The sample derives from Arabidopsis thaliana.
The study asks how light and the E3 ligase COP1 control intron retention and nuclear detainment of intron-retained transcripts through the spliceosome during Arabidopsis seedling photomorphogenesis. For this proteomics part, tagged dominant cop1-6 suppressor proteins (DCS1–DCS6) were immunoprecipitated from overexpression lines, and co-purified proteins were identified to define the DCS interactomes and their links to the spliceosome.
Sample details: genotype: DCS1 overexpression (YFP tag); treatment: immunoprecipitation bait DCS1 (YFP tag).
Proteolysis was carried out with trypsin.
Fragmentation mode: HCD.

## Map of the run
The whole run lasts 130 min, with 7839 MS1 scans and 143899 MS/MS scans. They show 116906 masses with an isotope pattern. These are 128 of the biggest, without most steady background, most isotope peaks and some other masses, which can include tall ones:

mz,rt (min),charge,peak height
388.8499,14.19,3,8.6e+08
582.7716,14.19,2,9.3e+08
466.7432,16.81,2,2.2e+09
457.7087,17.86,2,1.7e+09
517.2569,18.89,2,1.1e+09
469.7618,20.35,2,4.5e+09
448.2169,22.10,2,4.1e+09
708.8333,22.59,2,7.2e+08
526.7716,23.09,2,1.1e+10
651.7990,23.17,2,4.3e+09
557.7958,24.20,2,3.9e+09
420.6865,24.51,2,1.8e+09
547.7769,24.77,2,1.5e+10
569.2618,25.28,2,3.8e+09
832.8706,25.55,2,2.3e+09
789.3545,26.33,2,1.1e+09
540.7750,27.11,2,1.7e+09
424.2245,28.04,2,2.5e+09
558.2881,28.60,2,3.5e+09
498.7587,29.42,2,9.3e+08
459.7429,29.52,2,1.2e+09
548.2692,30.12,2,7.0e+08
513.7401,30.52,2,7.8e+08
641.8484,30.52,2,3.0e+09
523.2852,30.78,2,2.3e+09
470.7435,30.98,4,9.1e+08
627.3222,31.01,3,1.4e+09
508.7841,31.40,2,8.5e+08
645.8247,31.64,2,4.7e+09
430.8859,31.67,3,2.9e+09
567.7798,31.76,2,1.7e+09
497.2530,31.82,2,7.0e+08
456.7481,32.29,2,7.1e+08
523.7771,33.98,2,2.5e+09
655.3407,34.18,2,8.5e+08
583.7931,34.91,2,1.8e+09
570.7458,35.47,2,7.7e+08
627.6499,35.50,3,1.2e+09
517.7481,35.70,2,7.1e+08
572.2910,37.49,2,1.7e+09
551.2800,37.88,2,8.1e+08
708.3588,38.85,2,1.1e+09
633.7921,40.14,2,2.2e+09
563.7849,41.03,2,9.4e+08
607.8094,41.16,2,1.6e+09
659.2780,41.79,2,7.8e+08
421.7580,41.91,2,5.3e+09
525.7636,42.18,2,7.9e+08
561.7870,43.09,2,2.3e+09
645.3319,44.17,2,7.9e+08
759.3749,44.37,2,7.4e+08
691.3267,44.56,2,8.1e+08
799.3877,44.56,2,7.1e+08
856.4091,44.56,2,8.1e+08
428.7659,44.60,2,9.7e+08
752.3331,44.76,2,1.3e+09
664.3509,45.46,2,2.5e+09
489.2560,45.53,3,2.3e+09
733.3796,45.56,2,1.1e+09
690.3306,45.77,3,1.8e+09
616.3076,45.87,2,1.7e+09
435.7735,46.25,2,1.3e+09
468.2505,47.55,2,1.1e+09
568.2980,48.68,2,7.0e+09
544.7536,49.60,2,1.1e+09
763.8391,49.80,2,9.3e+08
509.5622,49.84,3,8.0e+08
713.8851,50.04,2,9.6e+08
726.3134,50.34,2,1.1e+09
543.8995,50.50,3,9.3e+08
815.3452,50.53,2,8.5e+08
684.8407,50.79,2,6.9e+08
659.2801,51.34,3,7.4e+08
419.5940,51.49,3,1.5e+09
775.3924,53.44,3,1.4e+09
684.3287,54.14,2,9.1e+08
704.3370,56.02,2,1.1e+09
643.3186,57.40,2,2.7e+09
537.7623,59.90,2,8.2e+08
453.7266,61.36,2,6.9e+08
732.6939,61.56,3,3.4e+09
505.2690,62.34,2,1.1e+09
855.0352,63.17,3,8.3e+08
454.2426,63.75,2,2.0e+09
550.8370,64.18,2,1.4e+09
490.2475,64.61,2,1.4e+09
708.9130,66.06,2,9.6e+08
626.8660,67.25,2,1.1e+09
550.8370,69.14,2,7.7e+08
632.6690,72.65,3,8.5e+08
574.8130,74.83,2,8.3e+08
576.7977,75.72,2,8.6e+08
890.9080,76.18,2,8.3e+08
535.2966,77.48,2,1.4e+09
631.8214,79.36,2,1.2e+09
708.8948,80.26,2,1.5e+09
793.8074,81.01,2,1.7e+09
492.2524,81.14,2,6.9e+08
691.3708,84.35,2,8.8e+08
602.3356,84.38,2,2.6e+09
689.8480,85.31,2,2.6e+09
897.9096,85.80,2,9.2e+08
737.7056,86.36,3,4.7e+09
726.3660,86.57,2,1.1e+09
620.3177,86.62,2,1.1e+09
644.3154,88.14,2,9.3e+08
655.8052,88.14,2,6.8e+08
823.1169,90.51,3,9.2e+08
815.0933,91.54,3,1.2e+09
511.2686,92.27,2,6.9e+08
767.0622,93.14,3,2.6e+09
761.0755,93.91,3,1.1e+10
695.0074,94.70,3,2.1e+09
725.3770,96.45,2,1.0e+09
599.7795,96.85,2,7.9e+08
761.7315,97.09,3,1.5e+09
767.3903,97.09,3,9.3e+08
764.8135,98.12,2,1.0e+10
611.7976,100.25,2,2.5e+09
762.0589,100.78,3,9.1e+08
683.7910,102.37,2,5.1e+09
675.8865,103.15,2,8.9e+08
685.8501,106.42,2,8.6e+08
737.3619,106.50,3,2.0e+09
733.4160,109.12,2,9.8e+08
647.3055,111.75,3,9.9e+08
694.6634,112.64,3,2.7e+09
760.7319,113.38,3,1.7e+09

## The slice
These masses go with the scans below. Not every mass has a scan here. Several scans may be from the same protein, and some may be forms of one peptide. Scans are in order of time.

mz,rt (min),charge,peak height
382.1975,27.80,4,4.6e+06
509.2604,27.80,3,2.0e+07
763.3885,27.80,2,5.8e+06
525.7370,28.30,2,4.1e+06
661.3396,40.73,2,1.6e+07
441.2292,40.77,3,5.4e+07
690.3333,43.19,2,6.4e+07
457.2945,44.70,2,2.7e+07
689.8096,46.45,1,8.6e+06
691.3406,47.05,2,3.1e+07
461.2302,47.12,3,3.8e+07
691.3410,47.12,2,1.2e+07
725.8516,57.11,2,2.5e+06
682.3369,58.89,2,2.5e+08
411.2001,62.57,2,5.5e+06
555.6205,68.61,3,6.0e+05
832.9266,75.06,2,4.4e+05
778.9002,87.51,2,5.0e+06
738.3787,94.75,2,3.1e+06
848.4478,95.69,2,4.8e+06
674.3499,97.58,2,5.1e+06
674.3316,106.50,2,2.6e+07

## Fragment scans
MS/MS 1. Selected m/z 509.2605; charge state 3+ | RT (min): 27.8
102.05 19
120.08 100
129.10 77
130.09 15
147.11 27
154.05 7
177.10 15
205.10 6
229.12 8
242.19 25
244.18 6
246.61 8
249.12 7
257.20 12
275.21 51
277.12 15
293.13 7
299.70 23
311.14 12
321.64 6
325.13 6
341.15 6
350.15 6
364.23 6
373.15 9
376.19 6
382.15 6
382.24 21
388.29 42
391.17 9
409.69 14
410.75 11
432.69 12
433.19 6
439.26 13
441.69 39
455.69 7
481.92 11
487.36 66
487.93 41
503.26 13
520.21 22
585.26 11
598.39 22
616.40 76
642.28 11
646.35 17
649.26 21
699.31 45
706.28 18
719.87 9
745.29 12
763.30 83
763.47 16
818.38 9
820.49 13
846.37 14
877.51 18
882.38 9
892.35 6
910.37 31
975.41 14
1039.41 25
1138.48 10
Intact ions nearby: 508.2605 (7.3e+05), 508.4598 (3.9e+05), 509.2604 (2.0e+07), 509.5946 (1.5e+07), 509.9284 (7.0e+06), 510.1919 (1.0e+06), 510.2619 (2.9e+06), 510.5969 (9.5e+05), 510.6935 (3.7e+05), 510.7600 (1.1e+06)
Assignments: 147.11 -> y1 +K | 275.21 -> y2 +K | 388.29 -> y3 +I | 487.36 -> y4 +V | 244.18 -> y4^2 | 616.40 -> y5 +E | 763.47 -> y6 +F | 382.24 -> y6^2 | 820.49 -> y7 +G | 410.75 -> y7^2 | 877.51 -> y8 +G | 439.26 -> y8^2 | 646.35 -> y11^2 +REE | 719.87 -> y12^2 +M[Oxidation] | 520.21 -> b4 | 649.26 -> b5 +E | 325.13 -> b5^2 | 706.28 -> b6 +G | 763.30 -> b7 +G | 382.15 -> b7^2 | 910.37 -> b8 +F | 455.69 -> b8^2 | 1039.41 -> b9 +E | 1138.48 -> b10 +V | 129.10 -> y1-18 | 130.09 -> y1-17 | 257.20 -> y2-18 | 598.39 -> y5-18 | 299.70 -> y5-18^2 | 585.26 -> b5-64 | 642.28 -> b6-64 | 699.31 -> b7-64 | 745.29 -> b7-18 | 373.15 -> b7-18^2 | 846.37 -> b8-64 | 892.35 -> b8-18 | 975.41 -> b9-64 | 882.38 -> a8 | 487.93 -> parent-64^3 | 503.26 -> parent-18^3 | 177.10 -> internal-GF-28 | 205.10 -> internal-GF | 229.12 -> internal-EV | 242.19 -> internal-IK | 249.12 -> internal-FE-28 | 277.12 -> internal-FE | 376.19 -> internal-FEV | 102.05 -> imm. E | 120.08 -> imm. F
Matches:
#1 SM[Oxidation]REEGGFEVIKK: firm, 99%
From: Glutamine synthetase, chloroplastic/mitochondrial (GLN2, Q43127)

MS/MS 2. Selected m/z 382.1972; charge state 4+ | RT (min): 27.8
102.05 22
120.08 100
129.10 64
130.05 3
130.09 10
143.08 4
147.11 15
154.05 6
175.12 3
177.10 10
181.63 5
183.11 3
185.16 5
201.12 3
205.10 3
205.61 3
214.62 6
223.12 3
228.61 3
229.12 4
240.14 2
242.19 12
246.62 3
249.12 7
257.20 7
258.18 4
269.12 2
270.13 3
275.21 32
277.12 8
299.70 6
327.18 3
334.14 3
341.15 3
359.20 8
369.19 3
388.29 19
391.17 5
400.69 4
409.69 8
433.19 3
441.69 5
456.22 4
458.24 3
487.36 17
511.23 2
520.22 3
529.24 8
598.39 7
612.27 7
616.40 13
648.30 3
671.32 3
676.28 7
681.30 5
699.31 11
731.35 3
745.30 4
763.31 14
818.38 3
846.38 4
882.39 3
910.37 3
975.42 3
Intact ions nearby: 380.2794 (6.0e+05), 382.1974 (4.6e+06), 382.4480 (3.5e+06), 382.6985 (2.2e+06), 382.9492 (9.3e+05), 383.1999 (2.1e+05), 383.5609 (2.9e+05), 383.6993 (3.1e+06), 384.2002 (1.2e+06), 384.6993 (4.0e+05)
The same neutral mass as scan 1, in a different charge state and at about the same time. Shared peaks include scan 1's b4, b7, b8, y1, y2, y3, y4 and y5.
Assignments: 147.11 -> y1 +K | 275.21 -> y2 +K | 388.29 -> y3 +I | 487.36 -> y4 +V | 616.40 -> y5 +E | 520.22 -> b4 | 763.31 -> b7 +EGG | 910.37 -> b8 +F | 129.10 -> y1-18 | 130.09 -> y1-17 | 257.20 -> y2-18 | 258.18 -> y2-17 | 598.39 -> y5-18 | 299.70 -> y5-18^2 | 327.18 -> b3-64 | 456.22 -> b4-64 | 699.31 -> b7-64 | 745.30 -> b7-18 | 846.38 -> b8-64 | 975.42 -> b9-64 | 177.10 -> internal-GF-28 | 201.12 -> internal-EV-28 | 205.10 -> internal-GF | 229.12 -> internal-EV | 242.19 -> internal-IK | 249.12 -> internal-FE-28 | 277.12 -> internal-FE | 334.14 -> internal-GFE | 433.19 -> internal-M[Oxidation]RE | 102.05 -> imm. E | 120.08 -> imm. F
Matches:
#1 SM[Oxidation]REEGGFEVIKK: firm, 99%
From: Glutamine synthetase, chloroplastic/mitochondrial (GLN2, Q43127)

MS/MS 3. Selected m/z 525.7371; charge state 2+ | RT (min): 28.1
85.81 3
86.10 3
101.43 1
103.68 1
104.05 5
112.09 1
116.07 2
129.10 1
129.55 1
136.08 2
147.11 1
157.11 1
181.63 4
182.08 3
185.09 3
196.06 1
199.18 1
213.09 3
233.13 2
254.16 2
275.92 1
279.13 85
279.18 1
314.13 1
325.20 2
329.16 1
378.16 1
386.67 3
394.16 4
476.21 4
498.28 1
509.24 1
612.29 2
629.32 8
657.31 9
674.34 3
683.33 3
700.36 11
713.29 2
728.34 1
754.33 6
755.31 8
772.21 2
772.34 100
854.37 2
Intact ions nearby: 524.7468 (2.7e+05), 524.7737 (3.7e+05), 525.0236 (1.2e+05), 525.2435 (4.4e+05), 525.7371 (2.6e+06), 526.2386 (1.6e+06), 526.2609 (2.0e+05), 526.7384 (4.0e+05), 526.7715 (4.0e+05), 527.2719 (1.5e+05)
Assignments: 182.08 -> y1 +Y | 279.13 -> y2 +P | 394.16 -> y3 +D | 254.16 -> b2 +RP | 325.20 -> b3 +A | 657.31 -> b6 +SNM | 329.16 -> b6^2 | 772.34 -> b7 +D | 386.67 -> b7^2 | 509.24 -> b5-17 | 754.33 -> b7-18 | 755.31 -> b7-17 | 378.16 -> b7-17^2 | 629.32 -> a6 | 185.09 -> internal-DP-28 | 213.09 -> internal-DP | 104.05 -> imm. M | 112.09 -> imm. R-17 | 136.08 -> imm. Y
Matches:
#1 RPASNMDPY: firm, 98%
From: Glutamine synthetase, chloroplastic/mitochondrial (GLN2, Q43127) (or a close relative)

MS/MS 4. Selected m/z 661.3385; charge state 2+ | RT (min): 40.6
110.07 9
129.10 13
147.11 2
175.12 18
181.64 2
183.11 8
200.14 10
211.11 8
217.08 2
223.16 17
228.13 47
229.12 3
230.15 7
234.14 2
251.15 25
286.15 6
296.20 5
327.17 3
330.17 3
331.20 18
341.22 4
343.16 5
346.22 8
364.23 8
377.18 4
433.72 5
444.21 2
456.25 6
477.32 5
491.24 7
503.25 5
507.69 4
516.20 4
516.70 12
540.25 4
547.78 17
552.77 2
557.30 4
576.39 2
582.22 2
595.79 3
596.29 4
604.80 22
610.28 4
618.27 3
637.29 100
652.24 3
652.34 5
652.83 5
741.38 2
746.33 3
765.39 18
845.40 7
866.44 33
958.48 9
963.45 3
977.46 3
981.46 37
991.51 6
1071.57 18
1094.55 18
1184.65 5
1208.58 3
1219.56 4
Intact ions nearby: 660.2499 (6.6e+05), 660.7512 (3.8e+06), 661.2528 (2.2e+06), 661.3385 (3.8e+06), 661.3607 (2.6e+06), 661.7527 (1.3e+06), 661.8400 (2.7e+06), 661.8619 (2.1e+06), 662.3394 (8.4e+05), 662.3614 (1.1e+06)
Assignments: 175.12 -> y1 +R | 377.18 -> y3 +SD | 637.29 -> y5 +PY | 765.39 -> y6 +K | 866.44 -> y7 +T | 433.72 -> y7^2 | 981.46 -> y8 +D | 491.24 -> y8^2 | 1094.55 -> y9 +L | 547.78 -> y9^2 | 1208.58 -> y10 +N | 604.80 -> y10^2 | 228.13 -> b2 +LN | 341.22 -> b3 +L | 456.25 -> b4 +D | 557.30 -> b5 +T | 963.45 -> y8-18 | 595.79 -> y10-18^2 | 596.29 -> y10-17^2 | 211.11 -> b2-17 | 200.14 -> a2 | 652.34 -> parent-18^2 | 652.83 -> parent-17^2 | 217.08 -> internal-DT | 229.12 -> internal-LD | 230.15 -> internal-TK | 330.17 -> internal-LDT | 343.16 -> internal-NLD | 444.21 -> internal-NLDT
Matches:
#1 LNLDTKPYSDR: firm, 99%
From: Glutamine synthetase, chloroplastic/mitochondrial (GLN2, Q43127)

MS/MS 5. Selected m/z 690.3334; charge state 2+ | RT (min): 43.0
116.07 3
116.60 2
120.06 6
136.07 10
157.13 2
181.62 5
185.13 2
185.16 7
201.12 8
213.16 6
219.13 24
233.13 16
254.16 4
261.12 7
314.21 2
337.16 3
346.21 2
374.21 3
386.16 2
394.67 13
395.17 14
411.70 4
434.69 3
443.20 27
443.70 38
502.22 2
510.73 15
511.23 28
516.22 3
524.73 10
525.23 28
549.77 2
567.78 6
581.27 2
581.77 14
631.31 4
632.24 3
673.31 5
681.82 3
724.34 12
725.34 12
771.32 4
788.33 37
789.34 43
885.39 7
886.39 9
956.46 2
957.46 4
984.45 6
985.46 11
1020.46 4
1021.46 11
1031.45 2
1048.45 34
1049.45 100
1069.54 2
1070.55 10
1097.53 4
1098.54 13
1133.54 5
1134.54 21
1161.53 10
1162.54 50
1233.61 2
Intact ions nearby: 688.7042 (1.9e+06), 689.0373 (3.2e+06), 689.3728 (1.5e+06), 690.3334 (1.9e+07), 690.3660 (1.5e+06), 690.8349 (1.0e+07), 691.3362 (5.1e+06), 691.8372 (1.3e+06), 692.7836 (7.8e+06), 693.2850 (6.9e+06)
Assignments: 120.06 -> y1 +T | 219.13 -> y2 +V | 254.16 -> b2 +RP | 673.31 -> b6 | 337.16 -> b6^2 | 788.33 -> b7 +D | 394.67 -> b7^2 | 885.39 -> b8 +P | 443.20 -> b8^2 | 1048.45 -> b9 +Y | 524.73 -> b9^2 | 1161.53 -> b10 +I | 581.27 -> b10^2 | 201.12 -> y2-18 | 314.21 -> y3-18 | 724.34 -> b7-64 | 386.16 -> b7-17^2 | 434.69 -> b8-17^2 | 984.45 -> b9-64 | 1097.53 -> b10-64 | 1020.46 -> a9 | 1133.54 -> a10 | 681.82 -> parent-17^2 | 374.21 -> internal-PYI | 632.24 -> internal-PASNM[Oxidation]D | 136.07 -> imm. Y | 395.17 -> b7^2 isotope
Matches:
#1 RPASNM[Oxidation]DPYIVT: firm, 99%
From: Glutamine synthetase, chloroplastic/mitochondrial (GLN2, Q43127) (or a close relative)

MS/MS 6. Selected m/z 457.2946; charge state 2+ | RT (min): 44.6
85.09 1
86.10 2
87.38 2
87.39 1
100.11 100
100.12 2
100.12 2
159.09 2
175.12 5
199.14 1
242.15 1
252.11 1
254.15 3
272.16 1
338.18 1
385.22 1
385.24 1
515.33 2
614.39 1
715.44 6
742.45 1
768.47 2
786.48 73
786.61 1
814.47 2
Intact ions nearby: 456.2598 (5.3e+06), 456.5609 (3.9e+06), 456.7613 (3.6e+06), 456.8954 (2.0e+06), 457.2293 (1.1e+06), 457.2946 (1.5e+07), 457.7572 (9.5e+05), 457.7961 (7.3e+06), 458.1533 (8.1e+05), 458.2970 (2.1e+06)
Assignments: 175.12 -> y1 +R | 515.33 -> y4 +INL | 614.39 -> y5 +V | 385.22 -> y3-17 | 86.10 -> imm. L/I
Matches:
#1 SLVVINLR: good, 90%
From: a variant or close relative of Leucine-rich repeat protein kinase family protein (SIF3, F4IB63)

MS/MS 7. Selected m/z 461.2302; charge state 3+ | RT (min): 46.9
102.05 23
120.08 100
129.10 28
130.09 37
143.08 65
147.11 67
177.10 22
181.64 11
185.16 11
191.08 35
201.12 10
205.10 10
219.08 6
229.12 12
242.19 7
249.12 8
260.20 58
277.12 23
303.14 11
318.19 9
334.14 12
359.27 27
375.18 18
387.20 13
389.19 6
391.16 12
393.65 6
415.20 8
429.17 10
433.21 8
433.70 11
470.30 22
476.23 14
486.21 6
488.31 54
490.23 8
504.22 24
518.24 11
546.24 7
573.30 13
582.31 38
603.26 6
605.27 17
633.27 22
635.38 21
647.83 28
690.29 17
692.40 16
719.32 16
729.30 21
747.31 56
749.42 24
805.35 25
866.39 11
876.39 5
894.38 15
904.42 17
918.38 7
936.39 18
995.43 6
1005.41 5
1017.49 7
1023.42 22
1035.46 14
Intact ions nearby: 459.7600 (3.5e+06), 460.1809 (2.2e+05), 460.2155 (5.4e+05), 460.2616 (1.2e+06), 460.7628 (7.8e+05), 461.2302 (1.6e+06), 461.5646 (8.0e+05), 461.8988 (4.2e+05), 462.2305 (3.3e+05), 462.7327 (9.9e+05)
Assignments: 147.11 -> y1 +K | 260.20 -> y2 +I | 359.27 -> y3 +V | 488.31 -> y4 +E | 635.38 -> y5 +F | 318.19 -> y5^2 | 692.40 -> y6 +G | 749.42 -> y7 +G | 582.31 -> y10^2 +REE | 647.83 -> y11^2 +M | 219.08 -> b2 +SM | 375.18 -> b3 +R | 504.22 -> b4 +E | 633.27 -> b5 +E | 690.29 -> b6 +G | 747.31 -> b7 +G | 894.38 -> b8 +F | 1023.42 -> b9 +E | 129.10 -> y1-18 | 130.09 -> y1-17 | 242.19 -> y2-18 | 470.30 -> y4-18 | 573.30 -> y10-18^2 | 486.21 -> b4-18 | 729.30 -> b7-18 | 1005.41 -> b9-18 | 191.08 -> a2 | 476.23 -> a4 | 605.27 -> a5 | 719.32 -> a7 | 866.39 -> a8 | 995.43 -> a9 | 177.10 -> internal-GF-28 | 201.12 -> internal-EV-28 | 205.10 -> internal-GF | 229.12 -> internal-EV | 249.12 -> internal-FE-28 | 277.12 -> internal-FE | 334.14 -> internal-GFE | 391.16 -> internal-EGGF | 415.20 -> internal-REE | 433.21 -> internal-GFEV | 546.24 -> internal-MREE | 102.05 -> imm. E | 120.08 -> imm. F
Matches:
#1 SMREEGGFEVIK: firm, 99%
From: Glutamine synthetase, chloroplastic/mitochondrial (GLN2, Q43127)

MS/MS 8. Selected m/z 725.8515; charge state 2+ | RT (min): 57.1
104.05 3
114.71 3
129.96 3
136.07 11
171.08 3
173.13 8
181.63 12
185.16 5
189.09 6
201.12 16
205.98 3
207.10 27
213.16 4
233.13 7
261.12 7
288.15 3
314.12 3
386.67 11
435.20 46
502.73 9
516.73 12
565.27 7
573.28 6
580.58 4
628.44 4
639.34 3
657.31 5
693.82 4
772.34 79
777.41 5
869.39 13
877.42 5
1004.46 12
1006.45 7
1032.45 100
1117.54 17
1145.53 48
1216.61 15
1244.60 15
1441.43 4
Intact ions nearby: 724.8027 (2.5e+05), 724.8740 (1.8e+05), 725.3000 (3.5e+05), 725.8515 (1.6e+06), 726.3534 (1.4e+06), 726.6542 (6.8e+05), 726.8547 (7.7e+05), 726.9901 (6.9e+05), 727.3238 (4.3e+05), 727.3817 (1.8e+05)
Relative to scan 3, the neutral mass is about 400.23 Da heavier. Shared peaks include that scan's b6, b7 and b7^2.
Assignments: 207.10 -> y2 +TS | 657.31 -> b6 | 772.34 -> b7 +D | 386.67 -> b7^2 | 869.39 -> b8 +P | 435.20 -> b8^2 | 1032.45 -> b9 +Y | 516.73 -> b9^2 | 1145.53 -> b10 +I | 1244.60 -> b11 +V | 189.09 -> y2-18 | 288.15 -> y3-18 | 1004.46 -> a9 | 1117.54 -> a10 | 1216.61 -> a11 | 173.13 -> internal-VT-28 | 185.16 -> internal-IV-28 | 201.12 -> internal-VT | 213.16 -> internal-IV | 233.13 -> internal-PY-28 | 261.12 -> internal-PY | 104.05 -> imm. M | 136.07 -> imm. Y
Matches:
#1 RPASNMDPYIVTS: firm, 99%
From: Glutamine synthetase, chloroplastic/mitochondrial (GLN2, Q43127) (or a close relative)

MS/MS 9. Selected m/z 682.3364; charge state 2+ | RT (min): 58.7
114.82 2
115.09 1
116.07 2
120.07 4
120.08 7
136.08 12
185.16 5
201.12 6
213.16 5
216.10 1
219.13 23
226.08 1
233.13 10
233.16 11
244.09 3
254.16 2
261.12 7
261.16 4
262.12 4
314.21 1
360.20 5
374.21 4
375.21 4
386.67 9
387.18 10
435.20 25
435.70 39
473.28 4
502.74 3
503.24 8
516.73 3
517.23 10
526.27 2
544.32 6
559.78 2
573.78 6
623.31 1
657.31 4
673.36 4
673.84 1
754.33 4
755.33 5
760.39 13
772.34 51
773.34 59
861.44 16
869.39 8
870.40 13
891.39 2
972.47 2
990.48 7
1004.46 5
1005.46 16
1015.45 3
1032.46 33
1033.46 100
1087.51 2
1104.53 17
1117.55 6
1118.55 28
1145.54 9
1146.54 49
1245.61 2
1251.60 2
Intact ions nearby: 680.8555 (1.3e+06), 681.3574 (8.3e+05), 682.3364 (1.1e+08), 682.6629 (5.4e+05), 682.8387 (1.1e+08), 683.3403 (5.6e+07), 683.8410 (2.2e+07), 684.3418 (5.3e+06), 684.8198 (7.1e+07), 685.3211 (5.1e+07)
Relative to scan 5, this peptide measures about 15.99 Da lighter. Recurring here: scan 5's b2, y1 and y2. Shifted by that mass, divided by the ion's charge: that scan's b6 to 657.31, b7 to 772.34, b7^2 to 386.67, b8 to 869.39, b8^2 to 435.20.
Assignments: 120.07 -> y1 +T | 219.13 -> y2 +V | 254.16 -> b2 +RP | 526.27 -> b5 +ASN | 657.31 -> b6 +M | 772.34 -> b7 +D | 386.67 -> b7^2 | 869.39 -> b8 +P | 435.20 -> b8^2 | 1032.46 -> b9 +Y | 516.73 -> b9^2 | 1145.54 -> b10 +I | 201.12 -> y2-18 | 314.21 -> y3-18 | 754.33 -> b7-18 | 1004.46 -> a9 | 1117.55 -> a10 | 374.21 -> internal-PYI | 136.08 -> imm. Y
Matches:
#1 RPASNMDPYIVT: firm, 99%
From: Glutamine synthetase, chloroplastic/mitochondrial (GLN2, Q43127) (or a close relative)

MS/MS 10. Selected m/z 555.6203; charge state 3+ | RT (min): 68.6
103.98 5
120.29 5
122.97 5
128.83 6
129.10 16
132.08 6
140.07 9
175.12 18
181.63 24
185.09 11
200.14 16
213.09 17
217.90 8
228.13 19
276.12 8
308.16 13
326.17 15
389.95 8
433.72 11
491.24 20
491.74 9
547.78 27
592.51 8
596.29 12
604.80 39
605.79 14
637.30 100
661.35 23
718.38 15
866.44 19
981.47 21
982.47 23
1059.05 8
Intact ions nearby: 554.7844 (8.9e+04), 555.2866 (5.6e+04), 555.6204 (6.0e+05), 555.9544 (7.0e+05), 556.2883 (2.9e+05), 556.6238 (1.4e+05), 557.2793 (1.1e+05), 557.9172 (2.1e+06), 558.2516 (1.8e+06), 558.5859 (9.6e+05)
Against scan 4, this peptide measures about 343.18 Da heavier. Recurring here: scan 4's y1, y5, y7, y7^2, y8, y8^2, y9^2 and y10^2.
Assignments: 175.12 -> y1 +R | 637.30 -> y5 | 866.44 -> y7 +TK | 433.72 -> y7^2 | 981.47 -> y8 +D | 491.24 -> y8^2 | 547.78 -> y9^2 +L | 604.80 -> y10^2 +N | 661.35 -> y11^2 +L | 596.29 -> y10-17^2 | 213.09 -> b2-18 | 326.17 -> b3-18 | 200.14 -> internal-LN-28 | 228.13 -> internal-LN | 982.47 -> y8 isotope
Matches:
#1 ETLLNLDTKPYSDR: firm, 99%
From: Glutamine synthetase, chloroplastic/mitochondrial (GLN2, Q43127)

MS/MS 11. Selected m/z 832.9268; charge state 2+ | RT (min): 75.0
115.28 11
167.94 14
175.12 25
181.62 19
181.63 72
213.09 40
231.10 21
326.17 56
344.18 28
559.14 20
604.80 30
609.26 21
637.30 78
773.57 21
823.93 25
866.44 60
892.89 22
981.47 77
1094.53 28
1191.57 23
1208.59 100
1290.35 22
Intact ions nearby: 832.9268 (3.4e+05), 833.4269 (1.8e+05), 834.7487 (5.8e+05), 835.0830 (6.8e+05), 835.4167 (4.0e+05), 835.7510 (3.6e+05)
The same neutral mass as scan 10, in a different charge state, but 6 min later. Shared peaks include that scan's y1, y5, y7, y8 and y10^2.
Assignments: 175.12 -> y1 +R | 637.30 -> y5 | 866.44 -> y7 +TK | 981.47 -> y8 +D | 1094.53 -> y9 +L | 1208.59 -> y10 +N | 604.80 -> y10^2 | 231.10 -> b2 +ET | 344.18 -> b3 +L | 1191.57 -> y10-17 | 213.09 -> b2-18 | 326.17 -> b3-18 | 823.93 -> parent-18^2
Matches:
#1 ETLLNLDTKPYSDR: firm, 99%
From: Glutamine synthetase, chloroplastic/mitochondrial (GLN2, Q43127)

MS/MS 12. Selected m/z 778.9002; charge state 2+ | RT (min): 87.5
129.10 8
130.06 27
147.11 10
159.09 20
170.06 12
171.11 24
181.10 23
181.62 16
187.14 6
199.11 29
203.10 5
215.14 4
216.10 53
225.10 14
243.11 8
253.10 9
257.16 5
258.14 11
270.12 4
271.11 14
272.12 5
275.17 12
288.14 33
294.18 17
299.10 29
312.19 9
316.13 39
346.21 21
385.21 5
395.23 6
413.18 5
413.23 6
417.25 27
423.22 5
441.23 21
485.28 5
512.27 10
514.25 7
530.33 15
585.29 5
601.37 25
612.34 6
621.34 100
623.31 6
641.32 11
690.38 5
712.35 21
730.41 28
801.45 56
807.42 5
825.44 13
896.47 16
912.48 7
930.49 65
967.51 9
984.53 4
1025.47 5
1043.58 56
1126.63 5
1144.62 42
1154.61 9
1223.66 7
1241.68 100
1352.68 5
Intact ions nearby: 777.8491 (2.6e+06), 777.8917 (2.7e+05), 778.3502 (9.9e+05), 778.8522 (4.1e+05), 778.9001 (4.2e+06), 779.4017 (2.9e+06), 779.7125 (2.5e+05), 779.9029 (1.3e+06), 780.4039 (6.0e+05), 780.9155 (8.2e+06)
Assignments: 147.11 -> y1 +K | 275.17 -> y2 +Q | 346.21 -> y3 +A | 417.25 -> y4 +A | 530.33 -> y5 +L | 601.37 -> y6 +A | 730.41 -> y7 +E | 801.45 -> y8 +A | 930.49 -> y9 +E | 1043.58 -> y10 +L | 1144.62 -> y11 +T | 1241.68 -> y12 +P | 621.34 -> y12^2 | 316.13 -> b2 +WE | 129.10 -> y1-18 | 257.16 -> y2-18 | 258.14 -> y2-17 | 912.48 -> y9-18 | 1223.66 -> y12-18 | 612.34 -> y12-18^2 | 288.14 -> a2 | 171.11 -> internal-PT-28 | 181.10 -> internal-PT-18 | 187.14 -> internal-TL-28 | 199.11 -> internal-PT | 215.14 -> internal-TL | 272.12 -> internal-AEA | 294.18 -> internal-PTL-18 | 312.19 -> internal-PTL | 385.21 -> internal-AEAL | 441.23 -> internal-EPTL | 512.27 -> internal-PTLEA | 641.32 -> internal-PTLEAE | 159.09 -> imm. W
Matches:
#1 WEPTLEAEALAAQK: firm, 99%
From: Glutamine synthetase, chloroplastic/mitochondrial (GLN2, Q43127)

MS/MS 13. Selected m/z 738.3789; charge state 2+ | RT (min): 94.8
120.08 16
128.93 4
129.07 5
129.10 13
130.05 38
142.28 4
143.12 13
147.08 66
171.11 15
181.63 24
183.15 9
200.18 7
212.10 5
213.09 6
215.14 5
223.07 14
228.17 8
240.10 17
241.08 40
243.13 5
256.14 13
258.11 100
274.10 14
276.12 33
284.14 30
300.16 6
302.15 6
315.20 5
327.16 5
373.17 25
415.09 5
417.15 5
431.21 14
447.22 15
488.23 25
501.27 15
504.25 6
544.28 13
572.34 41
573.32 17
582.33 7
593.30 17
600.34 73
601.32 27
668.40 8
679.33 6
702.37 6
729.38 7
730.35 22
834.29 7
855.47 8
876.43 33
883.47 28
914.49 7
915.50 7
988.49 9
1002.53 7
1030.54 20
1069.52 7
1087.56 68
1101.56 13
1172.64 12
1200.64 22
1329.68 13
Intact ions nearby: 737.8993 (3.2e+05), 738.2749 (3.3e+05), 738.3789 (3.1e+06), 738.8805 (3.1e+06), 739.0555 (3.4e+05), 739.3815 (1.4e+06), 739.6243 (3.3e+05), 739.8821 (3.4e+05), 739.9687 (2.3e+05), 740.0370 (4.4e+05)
Assignments: 147.08 -> y1 +Q | 276.12 -> y2 +E | 593.30 -> y5 +FGI | 876.43 -> y7 +PW | 228.17 -> b2 +KV | 315.20 -> b3 +S | 501.27 -> b5 +GE | 600.34 -> b6 +V | 883.47 -> b8 +PW | 1030.54 -> b9 +F | 1087.56 -> b10 +G | 544.28 -> b10^2 | 1200.64 -> b11 +I | 1329.68 -> b12 +E | 129.07 -> y1-18 | 130.05 -> y1-17 | 258.11 -> y2-18 | 582.33 -> b6-18 | 200.18 -> a2 | 572.34 -> a6 | 855.47 -> a8 | 729.38 -> parent-18^2 | 143.12 -> internal-GI-28 | 171.11 -> internal-GI | 215.14 -> internal-IE-28 | 243.13 -> internal-IE | 256.14 -> internal-PW-28 | 274.10 -> internal-SGE | 284.14 -> internal-PW | 300.16 -> internal-GIE | 373.17 -> internal-VSGE | 431.21 -> internal-PWF | 447.22 -> internal-FGIE | 488.23 -> internal-PWFG | 730.35 -> internal-PWFGIE | 120.08 -> imm. F
Matches:
#1 KVSGEVPWFGIEQ: firm, 99%
From: Glutamine synthetase, chloroplastic/mitochondrial (GLN2, Q43127)

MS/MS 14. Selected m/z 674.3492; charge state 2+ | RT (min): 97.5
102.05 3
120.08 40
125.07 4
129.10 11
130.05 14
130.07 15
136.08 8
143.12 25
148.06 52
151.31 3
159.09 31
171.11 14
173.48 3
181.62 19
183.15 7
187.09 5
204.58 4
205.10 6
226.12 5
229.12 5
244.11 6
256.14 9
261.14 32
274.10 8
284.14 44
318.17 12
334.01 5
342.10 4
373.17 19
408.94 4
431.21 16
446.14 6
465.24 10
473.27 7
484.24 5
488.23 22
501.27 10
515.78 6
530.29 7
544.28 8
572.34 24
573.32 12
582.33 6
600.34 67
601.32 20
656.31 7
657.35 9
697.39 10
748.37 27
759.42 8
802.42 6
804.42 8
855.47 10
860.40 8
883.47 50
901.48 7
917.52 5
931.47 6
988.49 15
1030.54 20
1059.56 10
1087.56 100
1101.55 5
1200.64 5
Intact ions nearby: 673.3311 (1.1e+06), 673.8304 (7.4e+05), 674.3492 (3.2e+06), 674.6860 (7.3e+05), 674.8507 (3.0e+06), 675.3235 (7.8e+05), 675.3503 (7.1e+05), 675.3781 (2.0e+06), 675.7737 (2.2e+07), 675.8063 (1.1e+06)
Compared with scan 13, this peptide measures about 128.06 Da lighter. The peaks in common include that scan's b5, b6, b8, b9, b10, b10^2 and b11. Moved by the same mass: that scan's y2 to 148.06 (y1 here), y5 to 465.24 (y4 here), y7 to 748.37 (y6 here).
Assignments: 148.06 -> y1 +E | 261.14 -> y2 +I | 318.17 -> y3 +G | 465.24 -> y4 +F | 748.37 -> y6 +PW | 501.27 -> b5 | 600.34 -> b6 +V | 697.39 -> b7 +P | 883.47 -> b8 +W | 1030.54 -> b9 +F | 515.78 -> b9^2 | 1087.56 -> b10 +G | 544.28 -> b10^2 | 1200.64 -> b11 +I | 130.05 -> y1-18 | 484.24 -> b5-17 | 582.33 -> b6-18 | 473.27 -> a5 | 572.34 -> a6 | 855.47 -> a8 | 1059.56 -> a10 | 143.12 -> internal-GI-28 | 171.11 -> internal-GI | 205.10 -> internal-FG | 229.12 -> internal-EV | 256.14 -> internal-PW-28 | 274.10 -> internal-SGE | 284.14 -> internal-PW | 373.17 -> internal-VSGE | 431.21 -> internal-PWF | 488.23 -> internal-PWFG | 102.05 -> imm. E | 120.08 -> imm. F | 159.09 -> imm. W
Matches:
#1 KVSGEVPWFGIE: firm, 99%
From: Glutamine synthetase, chloroplastic/mitochondrial (GLN2, Q43127)

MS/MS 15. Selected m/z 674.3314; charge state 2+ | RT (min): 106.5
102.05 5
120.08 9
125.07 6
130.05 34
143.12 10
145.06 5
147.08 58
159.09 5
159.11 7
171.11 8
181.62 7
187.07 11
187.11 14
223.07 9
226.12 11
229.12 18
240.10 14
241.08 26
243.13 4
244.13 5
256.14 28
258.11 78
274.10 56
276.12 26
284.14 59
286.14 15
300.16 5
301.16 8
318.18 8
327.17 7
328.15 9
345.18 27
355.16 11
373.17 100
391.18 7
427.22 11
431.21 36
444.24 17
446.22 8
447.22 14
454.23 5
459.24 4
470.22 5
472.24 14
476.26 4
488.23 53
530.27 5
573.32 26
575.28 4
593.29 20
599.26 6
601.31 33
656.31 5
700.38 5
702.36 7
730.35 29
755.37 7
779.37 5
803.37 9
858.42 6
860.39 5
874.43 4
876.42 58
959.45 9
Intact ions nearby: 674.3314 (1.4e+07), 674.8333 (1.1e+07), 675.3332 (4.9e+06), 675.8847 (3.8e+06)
Against scan 13, the neutral mass is about 128.10 Da lighter. Shared peaks include that scan's y1, y2, y5 and y7. Shifted by that mass: scan 13's b3 to 187.11 (b2 here), b5 to 373.17 (b4 here), b6 to 472.24 (b5 here), b8 to 755.37 (b7 here), b10 to 959.45 (b9 here).
Assignments: 147.08 -> y1 +Q | 276.12 -> y2 +E | 446.22 -> y4 +GI | 593.29 -> y5 +F | 779.37 -> y6 +W | 876.42 -> y7 +P | 187.11 -> b2 +VS | 244.13 -> b3 +G | 373.17 -> b4 +E | 472.24 -> b5 +V | 755.37 -> b7 +PW | 959.45 -> b9 +FG | 130.05 -> y1-17 | 258.11 -> y2-18 | 575.28 -> y5-18 | 858.42 -> y7-18 | 226.12 -> b3-18 | 355.16 -> b4-18 | 454.23 -> b5-18 | 159.11 -> a2 | 345.18 -> a4 | 444.24 -> a5 | 143.12 -> internal-GI-28 | 145.06 -> internal-SG | 171.11 -> internal-GI | 187.07 -> internal-GE | 229.12 -> internal-EV | 243.13 -> internal-IE | 256.14 -> internal-PW-28 | 274.10 -> internal-SGE | 284.14 -> internal-PW | 286.14 -> internal-GEV | 300.16 -> internal-GIE | 318.18 -> internal-FGI | 391.18 -> internal-WFG | 431.21 -> internal-PWF | 447.22 -> internal-FGIE | 488.23 -> internal-PWFG | 530.27 -> internal-VPWF | 601.31 -> internal-PWFGI | 730.35 -> internal-PWFGIE | 102.05 -> imm. E | 120.08 -> imm. F | 159.09 -> imm. W
Matches:
#1 VSGEVPWFGIEQ: firm, 99%
From: Glutamine synthetase, chloroplastic/mitochondrial (GLN2, Q43127)

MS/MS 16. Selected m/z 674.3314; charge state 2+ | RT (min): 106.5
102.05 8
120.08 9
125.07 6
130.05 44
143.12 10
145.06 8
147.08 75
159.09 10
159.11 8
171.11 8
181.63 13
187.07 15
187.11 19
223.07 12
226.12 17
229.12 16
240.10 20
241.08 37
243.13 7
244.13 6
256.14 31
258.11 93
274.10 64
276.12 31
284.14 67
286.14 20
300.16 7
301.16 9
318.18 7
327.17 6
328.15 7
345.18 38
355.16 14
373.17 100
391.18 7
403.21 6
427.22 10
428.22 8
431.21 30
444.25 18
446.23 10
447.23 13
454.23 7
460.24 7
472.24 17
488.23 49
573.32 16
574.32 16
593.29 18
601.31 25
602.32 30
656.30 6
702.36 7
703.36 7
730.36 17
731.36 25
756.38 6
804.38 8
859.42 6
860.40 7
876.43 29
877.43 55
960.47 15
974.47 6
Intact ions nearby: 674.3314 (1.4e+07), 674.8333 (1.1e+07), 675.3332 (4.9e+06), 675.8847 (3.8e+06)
The same precursor as scan 15 and at about the same time. Shared peaks include scan 15's b3, b4, b5, y1, y2, y4, y5 and y7.
Assignments: 147.08 -> y1 +Q | 276.12 -> y2 +E | 446.23 -> y4 +GI | 593.29 -> y5 +F | 876.43 -> y7 +PW | 187.11 -> b2 +VS | 244.13 -> b3 +G | 373.17 -> b4 +E | 472.24 -> b5 +V | 130.05 -> y1-17 | 258.11 -> y2-18 | 428.22 -> y4-18 | 226.12 -> b3-18 | 355.16 -> b4-18 | 454.23 -> b5-18 | 159.11 -> a2 | 345.18 -> a4 | 444.25 -> a5 | 274.10 -> internal-SGE | 286.14 -> internal-GEV | 300.16 -> internal-GIE | 318.18 -> internal-FGI | 391.18 -> internal-WFG | 431.21 -> internal-PWF | 447.23 -> internal-FGIE | 488.23 -> internal-PWFG | 601.31 -> internal-PWFGI | 730.36 -> internal-PWFGIE | 102.05 -> imm. E | 120.08 -> imm. F | 159.09 -> imm. W
Matches:
#1 VSGEVPWFGIEQ: firm, 99%
From: Glutamine synthetase, chloroplastic/mitochondrial (GLN2, Q43127)

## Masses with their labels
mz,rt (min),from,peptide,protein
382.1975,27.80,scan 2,SM[Oxidation]REEGGFEVIKK,GLN2
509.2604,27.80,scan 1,SM[Oxidation]REEGGFEVIKK,GLN2
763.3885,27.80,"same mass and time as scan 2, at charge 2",SM[Oxidation]REEGGFEVIKK,GLN2
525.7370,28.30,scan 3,RPASNMDPY,GLN2 (or a close relative)
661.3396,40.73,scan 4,LNLDTKPYSDR,GLN2
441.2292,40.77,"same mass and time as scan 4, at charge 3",LNLDTKPYSDR,GLN2
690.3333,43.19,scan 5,RPASNM[Oxidation]DPYIVT,GLN2 (or a close relative)
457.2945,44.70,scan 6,SLVVINLR,a variant or close relative of SIF3
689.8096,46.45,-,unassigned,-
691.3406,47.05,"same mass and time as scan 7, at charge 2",SMREEGGFEVIK,GLN2
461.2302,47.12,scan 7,SMREEGGFEVIK,GLN2
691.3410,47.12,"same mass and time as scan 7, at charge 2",SMREEGGFEVIK,GLN2
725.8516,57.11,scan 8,RPASNMDPYIVTS,GLN2 (or a close relative)
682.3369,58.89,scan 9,RPASNMDPYIVT,GLN2 (or a close relative)
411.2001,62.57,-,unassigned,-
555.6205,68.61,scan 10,ETLLNLDTKPYSDR,GLN2
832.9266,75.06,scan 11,ETLLNLDTKPYSDR,GLN2
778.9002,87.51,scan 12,WEPTLEAEALAAQK,GLN2
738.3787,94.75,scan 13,KVSGEVPWFGIEQ,GLN2
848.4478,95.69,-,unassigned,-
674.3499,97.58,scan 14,KVSGEVPWFGIE,GLN2
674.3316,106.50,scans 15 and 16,VSGEVPWFGIEQ,GLN2

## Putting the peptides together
- Scans 1, 2, 3, 4, 5, 7, 8, 9, 10, 11, 12, 13, 14, 15 and 16: 11 peptides of Glutamine synthetase, chloroplastic/mitochondrial (GLN2, Q43127). These scans cover residues 63-76, 176-188, 314-326, 391-403 and 412-425 of its 430 residues. 3 of the peptides could also come from a close relative.